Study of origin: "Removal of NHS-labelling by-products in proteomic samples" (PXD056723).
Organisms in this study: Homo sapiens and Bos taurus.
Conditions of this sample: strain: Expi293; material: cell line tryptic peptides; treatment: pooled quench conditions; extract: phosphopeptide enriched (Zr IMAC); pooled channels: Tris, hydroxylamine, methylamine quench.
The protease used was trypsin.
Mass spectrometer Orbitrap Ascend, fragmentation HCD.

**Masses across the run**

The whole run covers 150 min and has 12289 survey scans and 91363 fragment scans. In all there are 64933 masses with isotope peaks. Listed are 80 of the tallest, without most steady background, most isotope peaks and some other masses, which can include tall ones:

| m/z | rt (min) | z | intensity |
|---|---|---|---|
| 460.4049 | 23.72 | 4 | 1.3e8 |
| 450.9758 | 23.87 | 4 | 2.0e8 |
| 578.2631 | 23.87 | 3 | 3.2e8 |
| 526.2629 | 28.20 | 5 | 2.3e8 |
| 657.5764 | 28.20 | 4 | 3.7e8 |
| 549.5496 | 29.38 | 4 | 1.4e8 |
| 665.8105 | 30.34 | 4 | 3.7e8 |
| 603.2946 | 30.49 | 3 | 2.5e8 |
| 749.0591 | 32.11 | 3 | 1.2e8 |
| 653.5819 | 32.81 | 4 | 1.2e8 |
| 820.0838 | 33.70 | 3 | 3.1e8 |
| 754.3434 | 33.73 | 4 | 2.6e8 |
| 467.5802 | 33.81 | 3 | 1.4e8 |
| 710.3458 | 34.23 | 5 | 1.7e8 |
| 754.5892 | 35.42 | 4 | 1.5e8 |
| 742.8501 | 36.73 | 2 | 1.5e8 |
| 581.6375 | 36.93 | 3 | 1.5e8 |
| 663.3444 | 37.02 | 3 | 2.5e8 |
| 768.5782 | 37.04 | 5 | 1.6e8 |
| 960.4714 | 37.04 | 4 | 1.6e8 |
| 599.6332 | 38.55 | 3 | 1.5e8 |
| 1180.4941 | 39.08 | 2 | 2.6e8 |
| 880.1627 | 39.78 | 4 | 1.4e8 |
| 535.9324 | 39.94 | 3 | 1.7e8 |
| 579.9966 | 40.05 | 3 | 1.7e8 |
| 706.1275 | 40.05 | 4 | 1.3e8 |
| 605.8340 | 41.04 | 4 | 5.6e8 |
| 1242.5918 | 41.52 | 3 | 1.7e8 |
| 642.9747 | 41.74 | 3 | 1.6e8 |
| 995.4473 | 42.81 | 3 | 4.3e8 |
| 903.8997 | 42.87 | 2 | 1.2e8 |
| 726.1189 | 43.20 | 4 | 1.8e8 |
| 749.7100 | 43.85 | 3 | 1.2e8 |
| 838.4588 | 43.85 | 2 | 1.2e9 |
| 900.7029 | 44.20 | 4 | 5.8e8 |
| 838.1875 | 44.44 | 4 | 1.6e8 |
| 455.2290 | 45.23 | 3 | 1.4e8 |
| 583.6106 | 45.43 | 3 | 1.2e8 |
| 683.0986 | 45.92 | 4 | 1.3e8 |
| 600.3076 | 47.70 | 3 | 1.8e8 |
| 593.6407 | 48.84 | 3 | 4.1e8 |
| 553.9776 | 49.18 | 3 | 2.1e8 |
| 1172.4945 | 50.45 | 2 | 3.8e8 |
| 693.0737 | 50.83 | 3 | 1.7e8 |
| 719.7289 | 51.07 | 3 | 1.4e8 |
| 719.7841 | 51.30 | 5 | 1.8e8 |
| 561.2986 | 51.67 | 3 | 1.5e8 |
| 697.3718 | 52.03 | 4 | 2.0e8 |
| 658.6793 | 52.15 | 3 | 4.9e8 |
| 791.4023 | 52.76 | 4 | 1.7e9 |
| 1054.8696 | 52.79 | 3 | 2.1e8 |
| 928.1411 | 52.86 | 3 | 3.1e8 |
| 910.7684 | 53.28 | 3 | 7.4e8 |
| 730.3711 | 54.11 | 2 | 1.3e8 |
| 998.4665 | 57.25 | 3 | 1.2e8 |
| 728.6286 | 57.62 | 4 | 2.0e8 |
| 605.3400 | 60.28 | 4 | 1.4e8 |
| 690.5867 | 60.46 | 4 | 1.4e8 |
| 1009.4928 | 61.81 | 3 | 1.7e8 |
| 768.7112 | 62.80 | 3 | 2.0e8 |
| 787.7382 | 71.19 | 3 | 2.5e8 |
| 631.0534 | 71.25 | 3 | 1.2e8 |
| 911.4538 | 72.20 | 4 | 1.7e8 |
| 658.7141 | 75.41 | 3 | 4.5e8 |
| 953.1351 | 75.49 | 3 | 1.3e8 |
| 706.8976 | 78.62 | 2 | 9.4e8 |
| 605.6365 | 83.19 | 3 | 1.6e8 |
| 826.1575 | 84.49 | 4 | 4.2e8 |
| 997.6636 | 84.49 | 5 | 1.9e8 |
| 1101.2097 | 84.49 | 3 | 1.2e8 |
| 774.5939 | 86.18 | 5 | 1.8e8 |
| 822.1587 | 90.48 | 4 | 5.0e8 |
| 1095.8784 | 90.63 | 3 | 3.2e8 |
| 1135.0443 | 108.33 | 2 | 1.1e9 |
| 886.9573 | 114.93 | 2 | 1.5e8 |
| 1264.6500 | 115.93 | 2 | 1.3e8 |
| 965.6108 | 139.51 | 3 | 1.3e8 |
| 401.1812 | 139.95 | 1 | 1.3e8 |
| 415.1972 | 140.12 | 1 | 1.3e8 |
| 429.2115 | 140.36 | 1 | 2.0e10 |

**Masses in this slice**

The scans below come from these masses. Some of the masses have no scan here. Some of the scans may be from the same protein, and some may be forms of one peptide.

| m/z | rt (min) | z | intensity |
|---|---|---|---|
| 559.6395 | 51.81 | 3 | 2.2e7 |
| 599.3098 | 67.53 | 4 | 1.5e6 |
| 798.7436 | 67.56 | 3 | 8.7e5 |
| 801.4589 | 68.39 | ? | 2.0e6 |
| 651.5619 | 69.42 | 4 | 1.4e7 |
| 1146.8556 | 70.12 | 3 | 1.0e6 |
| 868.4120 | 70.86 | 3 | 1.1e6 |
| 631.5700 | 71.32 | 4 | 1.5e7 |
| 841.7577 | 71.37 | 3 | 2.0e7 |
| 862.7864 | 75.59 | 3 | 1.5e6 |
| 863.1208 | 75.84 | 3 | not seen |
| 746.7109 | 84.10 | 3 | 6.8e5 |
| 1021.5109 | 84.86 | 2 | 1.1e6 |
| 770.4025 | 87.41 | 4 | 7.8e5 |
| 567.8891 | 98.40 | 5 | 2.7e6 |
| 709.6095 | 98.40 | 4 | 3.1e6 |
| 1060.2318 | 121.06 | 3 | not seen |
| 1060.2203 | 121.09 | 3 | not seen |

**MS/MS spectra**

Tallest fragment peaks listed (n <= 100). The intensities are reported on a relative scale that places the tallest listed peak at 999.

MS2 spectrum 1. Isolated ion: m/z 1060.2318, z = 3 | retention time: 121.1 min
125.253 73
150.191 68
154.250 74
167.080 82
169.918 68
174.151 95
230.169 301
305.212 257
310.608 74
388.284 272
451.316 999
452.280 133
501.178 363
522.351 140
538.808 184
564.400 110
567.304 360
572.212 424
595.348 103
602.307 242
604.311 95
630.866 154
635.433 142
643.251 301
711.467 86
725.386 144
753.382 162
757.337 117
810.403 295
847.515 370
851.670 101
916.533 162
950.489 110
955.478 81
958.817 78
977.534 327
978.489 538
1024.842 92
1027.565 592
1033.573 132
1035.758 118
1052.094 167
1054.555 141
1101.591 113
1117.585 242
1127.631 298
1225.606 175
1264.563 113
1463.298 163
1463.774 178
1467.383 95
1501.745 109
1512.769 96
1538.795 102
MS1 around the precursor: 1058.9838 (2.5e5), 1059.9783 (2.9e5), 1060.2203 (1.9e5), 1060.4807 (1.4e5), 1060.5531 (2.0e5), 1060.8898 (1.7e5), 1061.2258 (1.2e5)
Best match: [TMTpro]-FDWGPAPPTTFK[TMTpro]PNS[Phospho]PDLAK[TMTpro]
Assignment confidence: 0.99
Also possible: none
Source protein: Protocadherin-9 (PCDH9, Q9HC56)
Peaks accounted for: 305.212 cleaved tag, 451.316 y1, 452.280 b1, 522.351 y2, 567.304 b2, 635.433 y3, 725.386 a3, 753.382 b3, 810.403 b4, 847.515 y5, 916.533 y6-H3PO4, 977.534 b12++, 978.489 b6, 1027.565 precursor-H3PO4+++, 1052.094 y14-H3PO4++, 1054.555 precursor-NH3+++, 1117.585 b15-H3PO4++, 1127.631 y8-H3PO4, 1225.606 y8

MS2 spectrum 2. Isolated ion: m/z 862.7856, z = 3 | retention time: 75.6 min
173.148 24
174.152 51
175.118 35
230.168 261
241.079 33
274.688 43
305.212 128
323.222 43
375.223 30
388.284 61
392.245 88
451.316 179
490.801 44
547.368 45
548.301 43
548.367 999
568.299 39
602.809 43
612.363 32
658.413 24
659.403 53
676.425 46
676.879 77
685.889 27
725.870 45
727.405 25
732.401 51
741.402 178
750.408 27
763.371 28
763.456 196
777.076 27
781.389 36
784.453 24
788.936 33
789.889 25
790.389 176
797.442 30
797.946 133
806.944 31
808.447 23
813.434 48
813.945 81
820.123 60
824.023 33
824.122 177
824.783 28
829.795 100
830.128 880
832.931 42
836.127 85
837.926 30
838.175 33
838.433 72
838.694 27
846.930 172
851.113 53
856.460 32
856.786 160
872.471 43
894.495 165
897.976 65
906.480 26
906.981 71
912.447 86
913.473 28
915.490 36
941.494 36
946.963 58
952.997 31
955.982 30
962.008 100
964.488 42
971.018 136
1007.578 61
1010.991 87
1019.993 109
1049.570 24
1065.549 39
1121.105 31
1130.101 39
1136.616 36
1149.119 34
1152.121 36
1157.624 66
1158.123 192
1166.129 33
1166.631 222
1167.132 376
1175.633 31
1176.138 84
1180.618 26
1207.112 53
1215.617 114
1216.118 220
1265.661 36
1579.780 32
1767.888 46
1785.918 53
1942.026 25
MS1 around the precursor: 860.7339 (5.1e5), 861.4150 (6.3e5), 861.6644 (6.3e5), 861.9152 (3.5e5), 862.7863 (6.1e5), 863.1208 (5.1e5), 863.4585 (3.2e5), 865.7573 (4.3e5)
Best match: [TMTpro]-SSS[Phospho]K[TMTpro]GSVEEIMSQPK[TMTpro]
Assignment confidence: 0.50
Also possible: [TMTpro]-SS[Phospho]SK[TMTpro]GSVEEIMSQPK[TMTpro] (0.40); [TMTpro]-S[Phospho]SSK[TMTpro]GSVEEIMSQPK[TMTpro] (0.05)
Positional isomers that this scan does not fully resolve.
Source protein: Testis-expressed protein 2 (TEX2, Q8IWB9)
Peaks accounted for, taking the likeliest candidate: 274.688 y2++, 305.212 cleaved tag, 392.245 b1, 451.316 y1, 490.801 b4-H3PO4++, 548.367 y2, 568.299 b5++, 602.809 b6-H2O++, 612.363 b7-H3PO4++, 658.413 y3-H2O, 659.403 y3-NH3, 676.425 y3, 676.879 b8-H3PO4++, 725.870 b8++, 741.402 b9-H3PO4++, 763.456 y4, 781.389 b9-H2O++, 790.389 b9++, 797.946 b10-H3PO4++, 830.128 precursor-H3PO4+++, 837.926 b10-H2O++, 846.930 b10++, 856.786 precursor-H2O+++, 894.495 y5, 906.981 b12-H3PO4++, 912.447 b11++, 946.963 b12-H2O++, 1007.578 y6, 1010.991 b13-H2O++, 1019.993 b13++, 1136.616 y7, 1265.661 y8, 1579.780 b9

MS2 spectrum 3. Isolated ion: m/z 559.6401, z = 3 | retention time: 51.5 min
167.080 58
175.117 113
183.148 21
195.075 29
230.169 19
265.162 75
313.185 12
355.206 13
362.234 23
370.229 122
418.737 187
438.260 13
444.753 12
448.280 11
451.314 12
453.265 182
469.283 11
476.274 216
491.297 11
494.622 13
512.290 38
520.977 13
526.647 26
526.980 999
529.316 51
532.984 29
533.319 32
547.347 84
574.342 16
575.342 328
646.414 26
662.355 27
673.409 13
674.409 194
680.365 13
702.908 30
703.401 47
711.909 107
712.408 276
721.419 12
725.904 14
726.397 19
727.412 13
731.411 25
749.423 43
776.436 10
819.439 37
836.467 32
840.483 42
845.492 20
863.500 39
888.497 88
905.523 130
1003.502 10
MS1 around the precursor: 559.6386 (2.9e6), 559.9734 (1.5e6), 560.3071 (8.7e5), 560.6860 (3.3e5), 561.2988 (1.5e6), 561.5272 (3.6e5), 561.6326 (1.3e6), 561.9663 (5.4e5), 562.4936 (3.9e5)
Best match: [TMTpro]-GNVVPS[Phospho]PLPTRR
Assignment confidence: 0.99
Also possible: none
Source protein: Calcium-regulated heat-stable protein 1 (CARHSP1, Q9Y2V2)
Peaks accounted for: 175.117 y1, 265.162 y4++, 313.185 internal-NVV, 355.206 internal-PTR, 362.234 b1, 370.229 y6++, 448.280 a2, 453.265 y8-H3PO4++, 476.274 b2, 512.290 y4-NH3, 526.980 precursor-H3PO4+++, 529.316 y4, 547.347 a3, 575.342 b3, 646.414 a4, 674.409 b4, 702.908 b11-H3PO4++, 840.483 b6-H3PO4, 905.523 y8-H3PO4, 1003.502 y8

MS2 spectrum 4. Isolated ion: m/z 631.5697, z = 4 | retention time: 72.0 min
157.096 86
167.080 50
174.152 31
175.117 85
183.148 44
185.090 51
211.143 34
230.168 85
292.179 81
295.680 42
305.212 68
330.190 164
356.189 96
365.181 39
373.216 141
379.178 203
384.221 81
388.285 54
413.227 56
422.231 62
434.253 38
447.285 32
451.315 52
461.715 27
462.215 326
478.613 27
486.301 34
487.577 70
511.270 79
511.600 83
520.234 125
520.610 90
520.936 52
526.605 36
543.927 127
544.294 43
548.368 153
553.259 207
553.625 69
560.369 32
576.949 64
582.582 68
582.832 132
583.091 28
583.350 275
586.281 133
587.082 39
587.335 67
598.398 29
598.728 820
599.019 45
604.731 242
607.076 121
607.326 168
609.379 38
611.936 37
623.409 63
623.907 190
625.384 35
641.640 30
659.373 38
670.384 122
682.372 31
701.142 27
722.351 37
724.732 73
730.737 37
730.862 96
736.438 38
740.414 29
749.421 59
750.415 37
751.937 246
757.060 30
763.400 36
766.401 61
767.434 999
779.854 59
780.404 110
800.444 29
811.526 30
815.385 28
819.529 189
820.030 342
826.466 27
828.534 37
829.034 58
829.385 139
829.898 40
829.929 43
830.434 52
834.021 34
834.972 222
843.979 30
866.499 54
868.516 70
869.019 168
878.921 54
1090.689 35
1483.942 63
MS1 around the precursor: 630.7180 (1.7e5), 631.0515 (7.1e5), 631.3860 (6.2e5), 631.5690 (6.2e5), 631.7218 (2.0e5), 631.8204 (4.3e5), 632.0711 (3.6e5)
Best match: [TMTpro]-ERS[Phospho]PS[Phospho]PLRGNVVPSPLPTR
Assignment confidence: 0.99
Also possible: none
Source protein: Calcium-regulated heat-stable protein 1 (CARHSP1, Q9Y2V2)
Peaks accounted for: 157.096 internal-PS-CO, 167.080 internal-PS-H2O, 175.117 y1, 183.148 internal-PL-CO, 185.090 internal-PS, 211.143 internal-PL, 292.179 y5++, 295.680 b2++, 305.212 cleaved tag, 330.190 b3-H3PO4++, 356.189 y3-NH3, 373.216 y3, 379.178 b3++, 384.221 y7++, 434.253 b1, 462.215 b5-H3PO4++, 486.301 y4, 520.234 b10+++, 553.259 b11+++, 583.350 y5, 586.281 b12+++, 607.076 precursor-H3PO4++++, 607.326 precursor-H3PO4++++ iso1, 659.373 b3-H3PO4, 670.384 y6, 730.862 b10-H3PO4++, 749.421 y7-H2O, 750.415 y7-NH3, 751.937 y14++, 767.434 y7, 779.854 b10++, 780.404 b11-H3PO4++, 829.385 b11++, 829.929 b12-H3PO4++, 830.434 b12-H3PO4++ iso1, 834.972 y16-H3PO4++, 866.499 y8, 878.921 b12++

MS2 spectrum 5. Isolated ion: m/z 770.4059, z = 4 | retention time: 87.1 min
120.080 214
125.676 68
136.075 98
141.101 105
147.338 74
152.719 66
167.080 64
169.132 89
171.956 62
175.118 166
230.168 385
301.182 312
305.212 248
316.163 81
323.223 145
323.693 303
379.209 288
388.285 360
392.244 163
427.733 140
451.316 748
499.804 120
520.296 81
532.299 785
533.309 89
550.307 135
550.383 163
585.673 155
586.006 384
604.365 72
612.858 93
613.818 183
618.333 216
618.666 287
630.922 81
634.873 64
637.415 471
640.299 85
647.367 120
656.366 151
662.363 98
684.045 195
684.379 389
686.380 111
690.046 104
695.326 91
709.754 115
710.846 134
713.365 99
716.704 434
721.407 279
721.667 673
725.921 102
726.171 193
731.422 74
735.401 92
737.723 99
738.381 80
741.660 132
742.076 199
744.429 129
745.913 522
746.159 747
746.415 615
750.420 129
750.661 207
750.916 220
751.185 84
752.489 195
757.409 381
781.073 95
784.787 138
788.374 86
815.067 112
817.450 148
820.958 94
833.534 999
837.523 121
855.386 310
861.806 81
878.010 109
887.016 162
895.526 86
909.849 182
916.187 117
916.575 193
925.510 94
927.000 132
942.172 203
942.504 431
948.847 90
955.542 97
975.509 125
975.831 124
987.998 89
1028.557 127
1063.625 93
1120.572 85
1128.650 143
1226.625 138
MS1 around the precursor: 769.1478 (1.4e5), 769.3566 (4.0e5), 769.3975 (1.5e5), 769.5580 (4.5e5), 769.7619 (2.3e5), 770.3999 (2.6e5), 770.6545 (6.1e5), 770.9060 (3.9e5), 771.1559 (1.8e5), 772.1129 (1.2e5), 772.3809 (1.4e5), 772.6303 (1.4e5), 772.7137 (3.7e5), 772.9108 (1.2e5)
Best match: [TMTpro]-SAS[Phospho]PQPAFHLK[TMTpro]PDT[Phospho]PVSVK[TMTpro]
Assignment confidence: 0.99
Also possible: none
Source protein: Protocadherin-9 (PCDH9, Q9HC56)
Peaks accounted for: 120.080 imm(F), 305.212 cleaved tag, 316.163 internal-PAF, 392.244 b1, 451.316 y1, 532.299 b3-H3PO4, 550.383 y2, 613.818 y8++, 618.333 b11+++, 618.666 b11+++ iso1, 637.415 y3, 710.846 b10++, 742.076 y14+++, 745.913 precursor-H3PO4++++, 746.159 precursor-H3PO4++++ iso1, 746.415 precursor-H3PO4++++ iso2, 757.409 b5-H3PO4, 820.958 y9-H2O++, 833.534 y5, 837.523 y10-H3PO4++, 855.386 b5, 878.010 b11-H3PO4++, 916.575 y6-H3PO4, 927.000 b11++, 1063.625 y14-H3PO4++, 1128.650 y8-H3PO4, 1226.625 y8

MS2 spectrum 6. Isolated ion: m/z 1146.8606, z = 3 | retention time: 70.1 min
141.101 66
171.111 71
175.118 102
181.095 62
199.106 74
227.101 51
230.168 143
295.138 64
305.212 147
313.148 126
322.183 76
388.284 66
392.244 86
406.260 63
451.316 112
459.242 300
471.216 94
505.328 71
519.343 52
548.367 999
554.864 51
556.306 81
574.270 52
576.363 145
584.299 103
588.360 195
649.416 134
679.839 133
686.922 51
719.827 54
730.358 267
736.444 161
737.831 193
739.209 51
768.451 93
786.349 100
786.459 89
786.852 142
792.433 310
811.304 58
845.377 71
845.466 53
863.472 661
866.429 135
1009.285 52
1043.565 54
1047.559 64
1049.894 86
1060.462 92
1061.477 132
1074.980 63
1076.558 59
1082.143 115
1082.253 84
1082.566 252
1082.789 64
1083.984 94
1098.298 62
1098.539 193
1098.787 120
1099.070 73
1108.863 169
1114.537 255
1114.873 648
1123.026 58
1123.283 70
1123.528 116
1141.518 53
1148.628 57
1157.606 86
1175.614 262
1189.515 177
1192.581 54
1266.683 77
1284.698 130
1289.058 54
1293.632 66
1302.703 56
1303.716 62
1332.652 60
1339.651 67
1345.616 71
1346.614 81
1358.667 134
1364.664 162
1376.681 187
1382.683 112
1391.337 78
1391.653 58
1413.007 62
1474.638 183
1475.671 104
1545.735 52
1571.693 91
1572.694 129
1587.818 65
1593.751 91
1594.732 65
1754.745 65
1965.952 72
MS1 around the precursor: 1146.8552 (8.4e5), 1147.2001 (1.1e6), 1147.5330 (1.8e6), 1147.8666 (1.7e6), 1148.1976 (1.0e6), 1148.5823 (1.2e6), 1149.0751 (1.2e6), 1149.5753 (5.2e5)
Best match: [TMTpro]-SLASEAPSQPSLNGGS[Phospho]PEGVESQDGVDHFR
Assignment confidence: 0.90
Also possible: [TMTpro]-SLASEAPSQPS[Phospho]LNGGSPEGVESQDGVDHFR (0.10)
Positional isomers that this scan does not fully resolve.
Source protein: DNA-binding protein SMUBP-2 (IGHMBP2, P38935)
Peaks accounted for, taking the likeliest candidate: 175.118 y1, 295.138 internal-PSQ-H2O, 305.212 cleaved tag, 313.148 internal-PSQ, 322.183 y2, 392.244 b1, 459.242 y3, 505.328 b2, 548.367 a3, 574.270 y4, 576.363 b3, 730.358 y6, 737.831 y13++, 786.349 y14++, 786.852 y14++ iso1, 792.433 b5, 845.377 y7, 845.466 b6-H2O, 863.472 b6, 1047.559 b8, 1060.462 y9, 1157.606 b9-H2O, 1175.614 b9, 1189.515 y10, 1345.616 y12, 1346.614 y12 iso1, 1474.638 y13, 1571.693 y14, 1572.694 y14 iso1, 1754.745 y17-H3PO4

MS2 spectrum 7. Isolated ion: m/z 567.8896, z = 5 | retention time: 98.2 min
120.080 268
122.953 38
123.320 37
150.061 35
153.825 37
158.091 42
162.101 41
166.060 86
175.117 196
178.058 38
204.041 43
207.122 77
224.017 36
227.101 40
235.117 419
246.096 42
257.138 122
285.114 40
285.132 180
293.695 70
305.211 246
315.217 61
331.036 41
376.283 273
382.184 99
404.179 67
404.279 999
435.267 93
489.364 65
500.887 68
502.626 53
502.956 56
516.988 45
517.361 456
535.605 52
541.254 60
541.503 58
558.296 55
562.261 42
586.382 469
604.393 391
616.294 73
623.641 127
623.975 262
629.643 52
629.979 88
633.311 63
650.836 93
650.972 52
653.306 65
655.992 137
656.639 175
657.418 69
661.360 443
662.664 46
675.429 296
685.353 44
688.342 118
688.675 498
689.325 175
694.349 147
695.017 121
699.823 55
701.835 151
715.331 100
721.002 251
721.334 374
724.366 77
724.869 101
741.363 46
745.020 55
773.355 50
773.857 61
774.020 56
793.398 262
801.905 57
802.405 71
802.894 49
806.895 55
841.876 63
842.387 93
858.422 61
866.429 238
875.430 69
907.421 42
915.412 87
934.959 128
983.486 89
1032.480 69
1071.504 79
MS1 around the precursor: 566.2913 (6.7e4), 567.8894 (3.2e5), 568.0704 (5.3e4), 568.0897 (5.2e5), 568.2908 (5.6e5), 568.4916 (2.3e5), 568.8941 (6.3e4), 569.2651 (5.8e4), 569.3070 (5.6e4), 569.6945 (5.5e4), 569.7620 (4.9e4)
Best match: [TMTpro]-VLSAPPHFHFGQTNRT[Phospho]PEFLR
Assignment confidence: 0.90
Also possible: [TMTpro]-VLSAPPHFHFGQT[Phospho]NRTPEFLR (0.10)
Positional isomers that this scan does not fully resolve.
Source protein: Elongation factor 1-gamma (EEF1G, P26641)
Peaks accounted for, taking the likeliest candidate: 120.080 imm(F), 158.091 y1-NH3, 175.117 y1, 207.122 internal-PH-CO, 227.101 internal-PE, 235.117 internal-PH, 257.138 internal-HF-CO, 285.132 internal-HF, 305.211 cleaved tag, 376.283 a1, 382.184 internal-PHF, 404.279 b1, 435.267 y3, 489.364 a2, 517.361 b2, 558.296 y9-H3PO4++, 586.382 b3-H2O, 604.393 b3, 616.294 internal-PPHFH, 650.836 y11-H3PO4++, 657.418 b4-H2O, 661.360 y5, 675.429 b4, 699.823 y11++, 721.002 y17+++, 721.334 y17+++ iso1, 724.366 y12-H3PO4++, 724.869 y12-H3PO4++ iso1, 773.355 y12++, 773.857 y12++ iso1, 866.429 y14-H3PO4++, 915.412 y14++, 934.959 y15-H3PO4++, 983.486 y16-H3PO4++, 1032.480 y16++

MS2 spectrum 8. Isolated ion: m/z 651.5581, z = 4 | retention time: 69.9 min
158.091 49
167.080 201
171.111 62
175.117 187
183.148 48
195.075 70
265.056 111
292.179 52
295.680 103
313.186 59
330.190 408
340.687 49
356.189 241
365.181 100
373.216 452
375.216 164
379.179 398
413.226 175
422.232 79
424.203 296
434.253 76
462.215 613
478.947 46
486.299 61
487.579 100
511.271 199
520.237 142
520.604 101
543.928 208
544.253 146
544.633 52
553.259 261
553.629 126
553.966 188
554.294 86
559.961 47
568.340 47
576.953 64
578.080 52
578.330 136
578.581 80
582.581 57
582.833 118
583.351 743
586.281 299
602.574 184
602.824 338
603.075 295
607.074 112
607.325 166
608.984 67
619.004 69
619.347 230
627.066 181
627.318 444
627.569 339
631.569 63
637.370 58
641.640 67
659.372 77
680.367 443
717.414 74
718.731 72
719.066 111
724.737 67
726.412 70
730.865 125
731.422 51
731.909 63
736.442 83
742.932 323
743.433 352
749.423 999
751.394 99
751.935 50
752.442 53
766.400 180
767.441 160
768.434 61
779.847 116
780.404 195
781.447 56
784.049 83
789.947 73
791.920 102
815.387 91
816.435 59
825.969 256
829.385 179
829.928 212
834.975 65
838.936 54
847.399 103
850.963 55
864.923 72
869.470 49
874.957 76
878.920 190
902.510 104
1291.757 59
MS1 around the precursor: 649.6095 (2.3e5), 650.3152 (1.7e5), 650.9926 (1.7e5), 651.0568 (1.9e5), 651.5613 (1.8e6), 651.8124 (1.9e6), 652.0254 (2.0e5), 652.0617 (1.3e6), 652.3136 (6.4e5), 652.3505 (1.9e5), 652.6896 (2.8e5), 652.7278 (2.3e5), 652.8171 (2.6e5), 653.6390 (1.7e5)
Against scan 4, this peptide measures about 79.95 Da heavier. Shared peaks include scan 4's b11+++, b12++, b12+++, y1, y3, y4, y5 and y5++. Moved by the same mass, divided by the ion's charge: that scan's y7 to 847.399, y7++ to 424.203, y14++ to 791.920.
Best match: [TMTpro]-ERS[Phospho]PS[Phospho]PLRGNVVPS[Phospho]PLPTR
Assignment confidence: 0.99
Also possible: none
Source protein: Calcium-regulated heat-stable protein 1 (CARHSP1, Q9Y2V2)
Peaks accounted for: 158.091 y1-NH3, 175.117 y1, 265.056 internal-S[Phospho]P, 292.179 y5++, 295.680 b2++, 313.186 internal-NVV, 330.190 b3-H3PO4++, 356.189 y3-NH3, 373.216 y3, 375.216 y7-H3PO4++, 379.179 b3++, 424.203 y7++, 434.253 b1, 462.215 b5-H3PO4++, 486.299 y4, 520.237 b10+++, 553.259 b11+++, 583.351 y5, 586.281 b12+++, 627.066 precursor-H3PO4++++, 627.318 precursor-H3PO4++++ iso1, 627.569 precursor-H3PO4++++ iso2, 637.370 internal-PLRGNV, 659.372 b3-H3PO4, 730.865 b10-H3PO4++, 742.932 y14-H3PO4++, 743.433 y14-H3PO4++ iso1, 749.423 y7-H3PO4, 779.847 b10++, 780.404 b11-H3PO4++, 791.920 y14++, 829.385 b11++, 829.928 b12-H3PO4++, 847.399 y7, 874.957 y16-H3PO4++, 878.920 b12++

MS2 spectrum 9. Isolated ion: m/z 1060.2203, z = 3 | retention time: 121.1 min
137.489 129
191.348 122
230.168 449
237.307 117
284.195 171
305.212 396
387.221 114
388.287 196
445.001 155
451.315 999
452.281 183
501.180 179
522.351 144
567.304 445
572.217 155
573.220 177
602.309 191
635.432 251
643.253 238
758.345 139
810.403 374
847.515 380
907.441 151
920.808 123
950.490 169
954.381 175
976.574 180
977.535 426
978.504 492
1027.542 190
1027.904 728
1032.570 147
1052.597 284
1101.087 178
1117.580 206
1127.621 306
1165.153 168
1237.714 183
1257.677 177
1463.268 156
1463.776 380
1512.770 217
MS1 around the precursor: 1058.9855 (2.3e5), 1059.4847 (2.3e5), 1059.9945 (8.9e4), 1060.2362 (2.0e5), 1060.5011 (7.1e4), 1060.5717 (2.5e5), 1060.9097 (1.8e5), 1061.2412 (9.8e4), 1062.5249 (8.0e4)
The same precursor as scan 1 and at about the same time. Shared peaks include that scan's b2, b4, b6, b12++, y1, y2, y3 and y5.
Best match: [TMTpro]-FDWGPAPPTTFK[TMTpro]PNS[Phospho]PDLAK[TMTpro]
Assignment confidence: 0.90
Also possible: none
Source protein: Protocadherin-9 (PCDH9, Q9HC56)
Peaks accounted for: 305.212 cleaved tag, 451.315 y1, 452.281 b1, 522.351 y2, 567.304 b2, 635.432 y3, 810.403 b4, 847.515 y5, 950.490 a6, 976.574 internal-PPTTFK[TMTpro], 977.535 b12++, 978.504 b6, 1101.087 y14++, 1117.580 b15-H3PO4++, 1127.621 y8-H3PO4, 1257.677 y18-H3PO4++

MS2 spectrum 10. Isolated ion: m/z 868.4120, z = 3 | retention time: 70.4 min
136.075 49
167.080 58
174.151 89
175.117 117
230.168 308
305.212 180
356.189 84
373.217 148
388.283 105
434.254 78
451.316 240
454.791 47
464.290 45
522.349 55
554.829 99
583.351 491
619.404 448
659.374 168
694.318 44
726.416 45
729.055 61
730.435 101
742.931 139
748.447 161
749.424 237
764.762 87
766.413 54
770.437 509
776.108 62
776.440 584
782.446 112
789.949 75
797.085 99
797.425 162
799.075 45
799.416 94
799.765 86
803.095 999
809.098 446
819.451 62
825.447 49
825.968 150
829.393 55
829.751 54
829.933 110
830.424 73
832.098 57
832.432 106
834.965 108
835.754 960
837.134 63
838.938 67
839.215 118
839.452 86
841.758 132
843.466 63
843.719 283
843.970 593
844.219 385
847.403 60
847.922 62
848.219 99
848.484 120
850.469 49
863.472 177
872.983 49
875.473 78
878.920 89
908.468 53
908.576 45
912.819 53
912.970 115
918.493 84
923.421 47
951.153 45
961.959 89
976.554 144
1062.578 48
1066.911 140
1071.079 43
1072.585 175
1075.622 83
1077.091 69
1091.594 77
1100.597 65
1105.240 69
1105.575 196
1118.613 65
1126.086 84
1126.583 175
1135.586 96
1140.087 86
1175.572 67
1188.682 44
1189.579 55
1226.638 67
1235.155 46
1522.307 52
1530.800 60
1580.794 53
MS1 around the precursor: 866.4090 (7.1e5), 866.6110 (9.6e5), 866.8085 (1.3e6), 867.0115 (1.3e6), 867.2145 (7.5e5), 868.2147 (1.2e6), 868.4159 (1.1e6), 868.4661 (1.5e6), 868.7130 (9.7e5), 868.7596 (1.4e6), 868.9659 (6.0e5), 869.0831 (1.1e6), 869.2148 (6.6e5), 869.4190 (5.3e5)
Same neutral mass as scan 8, in a different charge state and at about the same time. Shared peaks include that scan's b1, b11++, b12++, y1, y3, y5 and y7.
Best match: [TMTpro]-ERS[Phospho]PS[Phospho]PLRGNVVPS[Phospho]PLPTR
Assignment confidence: 0.98
Also possible: none
Source protein: Calcium-regulated heat-stable protein 1 (CARHSP1, Q9Y2V2)
Peaks accounted for: 175.117 y1, 305.212 cleaved tag, 356.189 y3-NH3, 373.217 y3, 434.254 b1, 583.351 y5, 659.374 b3-H3PO4, 694.318 b8++, 742.931 y14-H3PO4++, 749.424 y7-H3PO4, 829.393 b11++, 829.933 b12-H3PO4++, 835.754 precursor-H3PO4+++, 847.403 y7, 848.484 y8-H3PO4, 878.920 b12++, 923.421 b5-H3PO4, 961.959 b14-H3PO4++, 1118.613 y11-H3PO4

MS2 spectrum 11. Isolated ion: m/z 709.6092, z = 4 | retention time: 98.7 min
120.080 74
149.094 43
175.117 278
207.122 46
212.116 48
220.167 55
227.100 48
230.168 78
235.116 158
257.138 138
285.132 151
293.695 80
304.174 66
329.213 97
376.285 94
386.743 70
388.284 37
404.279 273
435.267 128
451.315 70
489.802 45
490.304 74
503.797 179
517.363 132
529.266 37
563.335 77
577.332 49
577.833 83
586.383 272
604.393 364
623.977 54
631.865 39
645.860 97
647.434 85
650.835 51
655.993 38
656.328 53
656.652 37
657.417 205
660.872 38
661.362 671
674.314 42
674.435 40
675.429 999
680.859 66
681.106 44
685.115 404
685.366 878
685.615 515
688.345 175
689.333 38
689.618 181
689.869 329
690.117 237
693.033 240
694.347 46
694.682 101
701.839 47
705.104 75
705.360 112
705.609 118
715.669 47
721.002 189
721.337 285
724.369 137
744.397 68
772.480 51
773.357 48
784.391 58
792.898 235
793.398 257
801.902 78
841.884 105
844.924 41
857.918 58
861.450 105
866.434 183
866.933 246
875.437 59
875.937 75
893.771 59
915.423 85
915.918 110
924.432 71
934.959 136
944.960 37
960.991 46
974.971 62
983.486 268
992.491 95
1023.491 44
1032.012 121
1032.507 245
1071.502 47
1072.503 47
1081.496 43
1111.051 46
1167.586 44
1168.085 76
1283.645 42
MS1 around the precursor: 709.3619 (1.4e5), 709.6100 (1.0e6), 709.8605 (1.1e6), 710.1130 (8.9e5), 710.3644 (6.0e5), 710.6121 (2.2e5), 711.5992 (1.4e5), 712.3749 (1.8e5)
Same neutral mass as scan 7, in a different charge state and at about the same time. Shared peaks include scan 7's b3, b4, y1, y3, y5, y12++, y14++ and y17+++.
Best match: [TMTpro]-VLSAPPHFHFGQTNRT[Phospho]PEFLR
Assignment confidence: 0.95
Also possible: none
Source protein: Elongation factor 1-gamma (EEF1G, P26641)
Peaks accounted for: 120.080 imm(F), 175.117 y1, 207.122 internal-PH-CO, 227.100 internal-PE, 235.116 internal-PH, 257.138 internal-HF-CO, 285.132 internal-HF, 376.285 a1, 404.279 b1, 435.267 y3, 503.797 b7++, 517.363 b2, 577.332 b8++, 586.383 b3-H2O, 604.393 b3, 645.860 b9++, 647.434 a4, 650.835 y11-H3PO4++, 657.417 b4-H2O, 661.362 y5, 675.429 b4, 685.115 precursor-H3PO4++++, 685.366 precursor-H3PO4++++ iso1, 685.615 precursor-H3PO4++++ iso2, 705.104 precursor-H2O++++, 705.360 precursor-H2O++++ iso1, 705.609 precursor-H2O++++ iso2, 721.002 y17+++, 721.337 y17+++ iso1, 724.369 y12-H3PO4++, 744.397 y6-H3PO4, 772.480 b5, 773.357 y12++, 792.898 y13-H3PO4++, 793.398 y13-H3PO4++ iso1, 841.884 y13++, 866.434 y14-H3PO4++, 866.933 y14-H3PO4++ iso1, 915.423 y14++, 915.918 y14++ iso1, 934.959 y15-H3PO4++, 983.486 y16-H3PO4++, 1032.012 y17-H3PO4++, 1032.507 y17-H3PO4++ iso1, 1111.051 y19-H3PO4++, 1167.586 y20-H3PO4++, 1168.085 y20-H3PO4++ iso1

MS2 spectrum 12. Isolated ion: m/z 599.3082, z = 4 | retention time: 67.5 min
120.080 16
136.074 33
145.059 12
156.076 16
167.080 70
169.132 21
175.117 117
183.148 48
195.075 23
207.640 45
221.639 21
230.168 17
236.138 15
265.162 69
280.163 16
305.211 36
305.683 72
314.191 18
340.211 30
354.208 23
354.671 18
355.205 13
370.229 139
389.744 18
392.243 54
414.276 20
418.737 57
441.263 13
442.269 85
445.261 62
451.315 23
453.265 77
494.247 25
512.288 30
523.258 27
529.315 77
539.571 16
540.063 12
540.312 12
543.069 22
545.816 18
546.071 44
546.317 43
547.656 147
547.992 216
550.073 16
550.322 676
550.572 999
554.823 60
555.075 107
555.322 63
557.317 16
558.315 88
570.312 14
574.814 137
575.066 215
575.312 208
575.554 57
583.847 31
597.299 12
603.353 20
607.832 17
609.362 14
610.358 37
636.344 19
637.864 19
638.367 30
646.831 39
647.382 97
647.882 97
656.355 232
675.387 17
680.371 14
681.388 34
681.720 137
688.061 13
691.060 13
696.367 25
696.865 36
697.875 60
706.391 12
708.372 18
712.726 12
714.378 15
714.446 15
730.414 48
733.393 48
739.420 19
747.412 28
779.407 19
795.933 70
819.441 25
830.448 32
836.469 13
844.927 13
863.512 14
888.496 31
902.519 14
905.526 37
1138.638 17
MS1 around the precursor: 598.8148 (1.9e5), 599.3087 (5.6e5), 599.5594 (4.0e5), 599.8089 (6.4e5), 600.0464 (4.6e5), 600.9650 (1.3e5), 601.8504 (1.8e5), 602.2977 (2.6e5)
Relative to scan 3, this peptide measures about 717.31 Da heavier. Recurring here: scan 3's y1, y4, y4++ and y6++.
Best match: [TMTpro]-SPS[Phospho]PLRGNVVPS[Phospho]PLPTRR
Assignment confidence: 0.95
Also possible: none
Source protein: Calcium-regulated heat-stable protein 1 (CARHSP1, Q9Y2V2)
Peaks accounted for: 175.117 y1, 265.162 y4++, 305.211 cleaved tag, 314.191 y2-NH3, 370.229 y6++, 392.243 b1, 453.265 y8-H3PO4++, 512.288 y4-NH3, 529.315 y4, 558.315 b3-H3PO4, 574.814 precursor-H3PO4++++, 575.066 precursor-H3PO4++++ iso1, 575.312 precursor-H3PO4++++ iso2, 597.299 b8++, 637.864 y12-H3PO4++, 638.367 y12-H3PO4++ iso1, 646.831 b9++, 647.382 b10-H3PO4++, 647.882 b10-H3PO4++ iso1, 696.367 b10++, 696.865 b10++ iso1, 779.407 b12-H3PO4++, 905.526 y8-H3PO4

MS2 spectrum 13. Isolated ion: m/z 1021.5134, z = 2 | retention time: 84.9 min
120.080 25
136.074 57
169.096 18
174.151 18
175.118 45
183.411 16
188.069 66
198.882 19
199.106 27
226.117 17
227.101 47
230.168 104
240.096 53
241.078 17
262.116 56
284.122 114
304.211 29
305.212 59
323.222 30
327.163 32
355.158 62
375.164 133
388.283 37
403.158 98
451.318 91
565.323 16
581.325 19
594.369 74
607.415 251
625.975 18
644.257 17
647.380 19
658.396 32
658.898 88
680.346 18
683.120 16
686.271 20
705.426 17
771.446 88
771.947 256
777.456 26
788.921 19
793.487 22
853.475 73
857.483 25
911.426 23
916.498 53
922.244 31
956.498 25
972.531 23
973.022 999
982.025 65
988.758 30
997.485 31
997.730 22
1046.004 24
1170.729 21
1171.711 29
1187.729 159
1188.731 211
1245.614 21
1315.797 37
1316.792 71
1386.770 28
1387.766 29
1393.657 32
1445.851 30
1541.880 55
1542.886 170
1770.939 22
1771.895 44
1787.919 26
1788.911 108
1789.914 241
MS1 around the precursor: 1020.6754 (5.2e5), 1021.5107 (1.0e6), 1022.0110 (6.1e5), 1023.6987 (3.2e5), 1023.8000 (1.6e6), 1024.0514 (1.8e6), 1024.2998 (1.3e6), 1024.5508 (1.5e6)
Best match: [Acetyl]-AGS[Phospho]YPEGAPAILADK[TMTpro]R
Assignment confidence: 0.99
Also possible: none
Source protein: tRNA N(3)-cytidine methyltransferase METTL2B (METTL2B, Q6P1Q9)
Peaks accounted for: 136.074 imm(Y), 175.118 y1, 226.117 internal-GAP, 240.096 b3-H3PO4, 284.122 internal-PEG, 305.212 cleaved tag, 355.158 internal-PEGA, 403.158 b4-H3PO4, 581.325 internal-PAILAD, 594.369 y8++, 607.415 y2, 658.396 y10++, 686.271 b7-H3PO4, 771.446 y12++, 793.487 y4, 972.531 precursor-H3PO4++, 1187.729 y8, 1188.731 y8 iso1, 1315.797 y10, 1541.880 y12

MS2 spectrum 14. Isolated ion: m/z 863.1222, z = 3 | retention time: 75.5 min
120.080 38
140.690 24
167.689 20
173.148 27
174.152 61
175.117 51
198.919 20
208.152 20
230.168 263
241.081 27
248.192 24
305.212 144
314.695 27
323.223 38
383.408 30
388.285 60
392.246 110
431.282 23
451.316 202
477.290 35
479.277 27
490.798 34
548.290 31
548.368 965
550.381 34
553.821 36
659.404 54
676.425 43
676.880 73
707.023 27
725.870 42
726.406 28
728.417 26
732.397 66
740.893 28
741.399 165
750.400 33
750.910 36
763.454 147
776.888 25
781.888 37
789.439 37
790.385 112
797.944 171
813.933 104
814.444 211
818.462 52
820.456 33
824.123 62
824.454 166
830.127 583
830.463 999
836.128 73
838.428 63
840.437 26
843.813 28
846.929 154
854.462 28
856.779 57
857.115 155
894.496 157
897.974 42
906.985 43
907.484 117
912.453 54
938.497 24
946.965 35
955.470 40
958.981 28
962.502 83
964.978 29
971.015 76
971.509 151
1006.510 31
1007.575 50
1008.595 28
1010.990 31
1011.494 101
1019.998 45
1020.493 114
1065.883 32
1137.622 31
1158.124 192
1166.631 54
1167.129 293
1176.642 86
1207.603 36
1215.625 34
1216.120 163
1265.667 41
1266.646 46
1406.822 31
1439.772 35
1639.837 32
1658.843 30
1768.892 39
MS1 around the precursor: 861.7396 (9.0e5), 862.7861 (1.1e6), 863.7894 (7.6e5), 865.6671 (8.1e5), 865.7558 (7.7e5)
Best match: [TMTpro]-SSS[Phospho]K[TMTpro]GSVEEIMSQPK[TMTpro] via the M+1 peak
Assignment confidence: 0.80
Also possible: [TMTpro]-SSSK[TMTpro]GS[Phospho]VEEIMSQPK[TMTpro] via the M+1 peak (0.10); [TMTpro]-SS[Phospho]SK[TMTpro]GSVEEIMSQPK[TMTpro] via the M+1 peak (0.05)
Positional isomers that this scan does not fully resolve.
Source protein: Testis-expressed protein 2 (TEX2, Q8IWB9)
Peaks accounted for, taking the likeliest candidate: 305.212 cleaved tag, 392.246 b1, 451.316 y1, 479.277 b2, 490.798 b4-H3PO4++, 548.290 b3-H3PO4, 548.368 y2, 659.404 y3-NH3, 676.425 y3, 676.880 b8-H3PO4++, 725.870 b8++, 741.399 b9-H3PO4++, 763.454 y4, 781.888 b9-NH3++, 790.385 b9++, 797.944 b10-H3PO4++, 830.127 precursor-H3PO4+++, 830.463 precursor-H3PO4+++ iso1, 838.428 b10-NH3++, 846.929 b10++, 856.779 precursor-H2O+++, 857.115 precursor-NH3+++, 894.496 y5, 906.985 b12-H3PO4++, 907.484 b12-H3PO4++ iso1, 912.453 b11++, 946.965 b12-H2O++, 971.015 b13-H3PO4++, 971.509 b13-H3PO4++ iso1, 1007.575 y6, 1010.990 b13-H2O++, 1011.494 b13-NH3++, 1019.998 b13++, 1020.493 b13++ iso1, 1265.667 y8

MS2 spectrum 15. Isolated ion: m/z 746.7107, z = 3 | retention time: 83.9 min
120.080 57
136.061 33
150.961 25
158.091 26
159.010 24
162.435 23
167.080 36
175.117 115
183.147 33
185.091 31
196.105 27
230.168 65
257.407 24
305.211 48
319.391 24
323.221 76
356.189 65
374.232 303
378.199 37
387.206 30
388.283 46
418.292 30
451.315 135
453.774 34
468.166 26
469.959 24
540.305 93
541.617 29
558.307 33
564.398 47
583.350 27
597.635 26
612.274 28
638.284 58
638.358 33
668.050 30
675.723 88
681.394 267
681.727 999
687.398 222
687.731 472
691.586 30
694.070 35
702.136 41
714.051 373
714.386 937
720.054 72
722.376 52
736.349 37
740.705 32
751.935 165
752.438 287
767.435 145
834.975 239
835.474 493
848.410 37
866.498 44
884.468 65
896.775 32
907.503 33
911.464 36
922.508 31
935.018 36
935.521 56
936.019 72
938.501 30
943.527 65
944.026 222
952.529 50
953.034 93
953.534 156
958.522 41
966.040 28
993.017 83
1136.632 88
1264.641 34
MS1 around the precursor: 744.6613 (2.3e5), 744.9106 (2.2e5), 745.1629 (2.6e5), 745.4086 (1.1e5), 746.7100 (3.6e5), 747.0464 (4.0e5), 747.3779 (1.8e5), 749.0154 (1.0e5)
Compared with scan 4, this peptide measures about 285.14 Da lighter. Recurring here: that scan's y1, y5, y7, y8 and y14++. Moved by the same mass, divided by the ion's charge: scan 4's b12++ to 736.349 (b10++ here).
Best match: [TMTpro]-S[Phospho]PS[Phospho]PLRGNVVPSPLPTR
Assignment confidence: 0.99
Also possible: none
Source protein: Calcium-regulated heat-stable protein 1 (CARHSP1, Q9Y2V2)
Peaks accounted for: 158.091 y1-NH3, 175.117 y1, 305.211 cleaved tag, 356.189 y3-NH3, 540.305 y10++, 583.350 y5, 638.284 b3-H3PO4, 638.358 y12-NH3++, 714.051 precursor-H3PO4+++, 714.386 precursor-H3PO4+++ iso1, 736.349 b10++, 740.705 precursor-H2O+++, 751.935 y14++, 752.438 y14++ iso1, 767.435 y7, 834.975 y16-H3PO4++, 848.410 b5-H3PO4, 866.498 y8, 884.468 b14-H3PO4++, 1136.632 y11

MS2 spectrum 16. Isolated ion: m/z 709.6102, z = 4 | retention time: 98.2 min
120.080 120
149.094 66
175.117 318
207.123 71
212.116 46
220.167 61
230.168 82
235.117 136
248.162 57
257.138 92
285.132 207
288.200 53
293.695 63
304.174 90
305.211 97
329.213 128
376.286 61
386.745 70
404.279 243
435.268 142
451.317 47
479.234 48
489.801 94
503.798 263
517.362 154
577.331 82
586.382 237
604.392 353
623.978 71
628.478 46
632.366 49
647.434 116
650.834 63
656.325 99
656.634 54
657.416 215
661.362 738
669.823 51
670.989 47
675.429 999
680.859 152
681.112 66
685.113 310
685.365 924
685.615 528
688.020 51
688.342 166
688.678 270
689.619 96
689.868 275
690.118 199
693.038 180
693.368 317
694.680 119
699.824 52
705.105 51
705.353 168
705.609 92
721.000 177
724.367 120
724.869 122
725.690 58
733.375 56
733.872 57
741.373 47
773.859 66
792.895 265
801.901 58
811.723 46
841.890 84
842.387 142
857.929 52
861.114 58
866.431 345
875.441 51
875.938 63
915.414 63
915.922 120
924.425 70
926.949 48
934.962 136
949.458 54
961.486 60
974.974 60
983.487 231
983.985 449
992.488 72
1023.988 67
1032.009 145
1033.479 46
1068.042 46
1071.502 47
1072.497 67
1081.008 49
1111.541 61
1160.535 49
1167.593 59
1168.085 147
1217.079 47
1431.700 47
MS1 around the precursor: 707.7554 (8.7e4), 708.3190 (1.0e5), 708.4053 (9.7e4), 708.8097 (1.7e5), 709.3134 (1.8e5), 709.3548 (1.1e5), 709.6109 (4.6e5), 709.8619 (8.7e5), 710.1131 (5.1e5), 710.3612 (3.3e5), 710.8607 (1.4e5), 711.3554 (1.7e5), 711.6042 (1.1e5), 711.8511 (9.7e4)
Same neutral mass as scan 7, at another charge and at about the same time. Recurring here: that scan's b3, b4, y1, y3, y5, y11++, y14++ and y17+++.
Best match: [TMTpro]-VLSAPPHFHFGQTNRT[Phospho]PEFLR
Assignment confidence: 0.85
Also possible: [TMTpro]-VLSAPPHFHFGQT[Phospho]NRTPEFLR (0.10)
Positional isomers that this scan does not fully resolve.
Source protein: Elongation factor 1-gamma (EEF1G, P26641)
Peaks accounted for, taking the likeliest candidate: 120.080 imm(F), 175.117 y1, 207.123 internal-PH-CO, 235.117 internal-PH, 257.138 internal-HF-CO, 285.132 internal-HF, 288.200 y2, 305.211 cleaved tag, 376.286 a1, 404.279 b1, 435.268 y3, 479.234 internal-PPHF, 503.798 b7++, 517.362 b2, 577.331 b8++, 586.382 b3-H2O, 604.392 b3, 647.434 a4, 650.834 y11-H3PO4++, 657.416 b4-H2O, 661.362 y5, 675.429 b4, 685.113 precursor-H3PO4++++, 685.365 precursor-H3PO4++++ iso1, 685.615 precursor-H3PO4++++ iso2, 699.824 y11++, 705.105 precursor-H2O++++, 705.353 precursor-NH3++++, 705.609 precursor-NH3++++ iso1, 721.000 y17+++, 724.367 y12-H3PO4++, 724.869 y12-H3PO4++ iso1, 725.690 b16+++, 792.895 y13-H3PO4++, 841.890 y13++, 842.387 y13++ iso1, 866.431 y14-H3PO4++, 915.414 y14++, 915.922 y14++ iso1, 934.962 y15-H3PO4++, 983.487 y16-H3PO4++, 983.985 y16-H3PO4++ iso1, 1032.009 y17-H3PO4++, 1072.497 y17-NH3++, 1081.008 y17++, 1167.593 y20-H3PO4++, 1168.085 y20-H3PO4++ iso1

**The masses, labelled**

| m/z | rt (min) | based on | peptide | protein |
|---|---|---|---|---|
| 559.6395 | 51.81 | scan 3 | [TMTpro]-GNVVPS[Phospho]PLPTRR | CARHSP1 |
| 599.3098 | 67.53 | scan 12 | [TMTpro]-SPS[Phospho]PLRGNVVPS[Phospho]PLPTRR | CARHSP1 |
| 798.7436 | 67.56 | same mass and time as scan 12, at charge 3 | [TMTpro]-SPS[Phospho]PLRGNVVPS[Phospho]PLPTRR | CARHSP1 |
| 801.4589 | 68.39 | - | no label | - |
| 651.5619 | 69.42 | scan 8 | [TMTpro]-ERS[Phospho]PS[Phospho]PLRGNVVPS[Phospho]PLPTR | CARHSP1 |
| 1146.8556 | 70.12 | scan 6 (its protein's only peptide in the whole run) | [TMTpro]-SLASEAPSQPSLNGGS[Phospho]PEGVESQDGVDHFR (site uncertain) | IGHMBP2 (rests on one peptide) |
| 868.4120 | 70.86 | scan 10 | [TMTpro]-ERS[Phospho]PS[Phospho]PLRGNVVPS[Phospho]PLPTR | CARHSP1 |
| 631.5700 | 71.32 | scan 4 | [TMTpro]-ERS[Phospho]PS[Phospho]PLRGNVVPSPLPTR | CARHSP1 |
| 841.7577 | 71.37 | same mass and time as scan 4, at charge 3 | [TMTpro]-ERS[Phospho]PS[Phospho]PLRGNVVPSPLPTR | CARHSP1 |
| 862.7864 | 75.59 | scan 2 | [TMTpro]-SSS[Phospho]K[TMTpro]GSVEEIMSQPK[TMTpro] (site uncertain) | TEX2 |
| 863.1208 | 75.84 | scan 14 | [TMTpro]-SSS[Phospho]K[TMTpro]GSVEEIMSQPK[TMTpro] via the M+1 peak (site uncertain) | TEX2 |
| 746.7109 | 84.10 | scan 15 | [TMTpro]-S[Phospho]PS[Phospho]PLRGNVVPSPLPTR | CARHSP1 |
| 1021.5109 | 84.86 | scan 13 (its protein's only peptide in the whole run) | [Acetyl]-AGS[Phospho]YPEGAPAILADK[TMTpro]R | METTL2B (rests on one peptide) |
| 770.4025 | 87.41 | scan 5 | [TMTpro]-SAS[Phospho]PQPAFHLK[TMTpro]PDT[Phospho]PVSVK[TMTpro] | PCDH9 |
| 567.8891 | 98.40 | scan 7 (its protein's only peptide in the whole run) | [TMTpro]-VLSAPPHFHFGQTNRT[Phospho]PEFLR (site uncertain) | EEF1G (rests on one peptide) |
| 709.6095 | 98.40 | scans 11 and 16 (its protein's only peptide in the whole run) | [TMTpro]-VLSAPPHFHFGQTNRT[Phospho]PEFLR | EEF1G (rests on one peptide) |
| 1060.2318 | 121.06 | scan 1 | [TMTpro]-FDWGPAPPTTFK[TMTpro]PNS[Phospho]PDLAK[TMTpro] | PCDH9 |
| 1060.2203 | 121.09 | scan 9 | [TMTpro]-FDWGPAPPTTFK[TMTpro]PNS[Phospho]PDLAK[TMTpro] | PCDH9 |

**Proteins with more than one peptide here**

- Scans 1, 5 and 9: 2 peptides of Protocadherin-9 (PCDH9, Q9HC56). These scans cover residues 918-937 and 941-959 of its 1237 residues.
- Scans 3, 4, 8, 10, 12 and 15: 4 peptides of Calcium-regulated heat-stable protein 1 (CARHSP1, Q9Y2V2). These scans cover residues 28-47 of its 147 residues.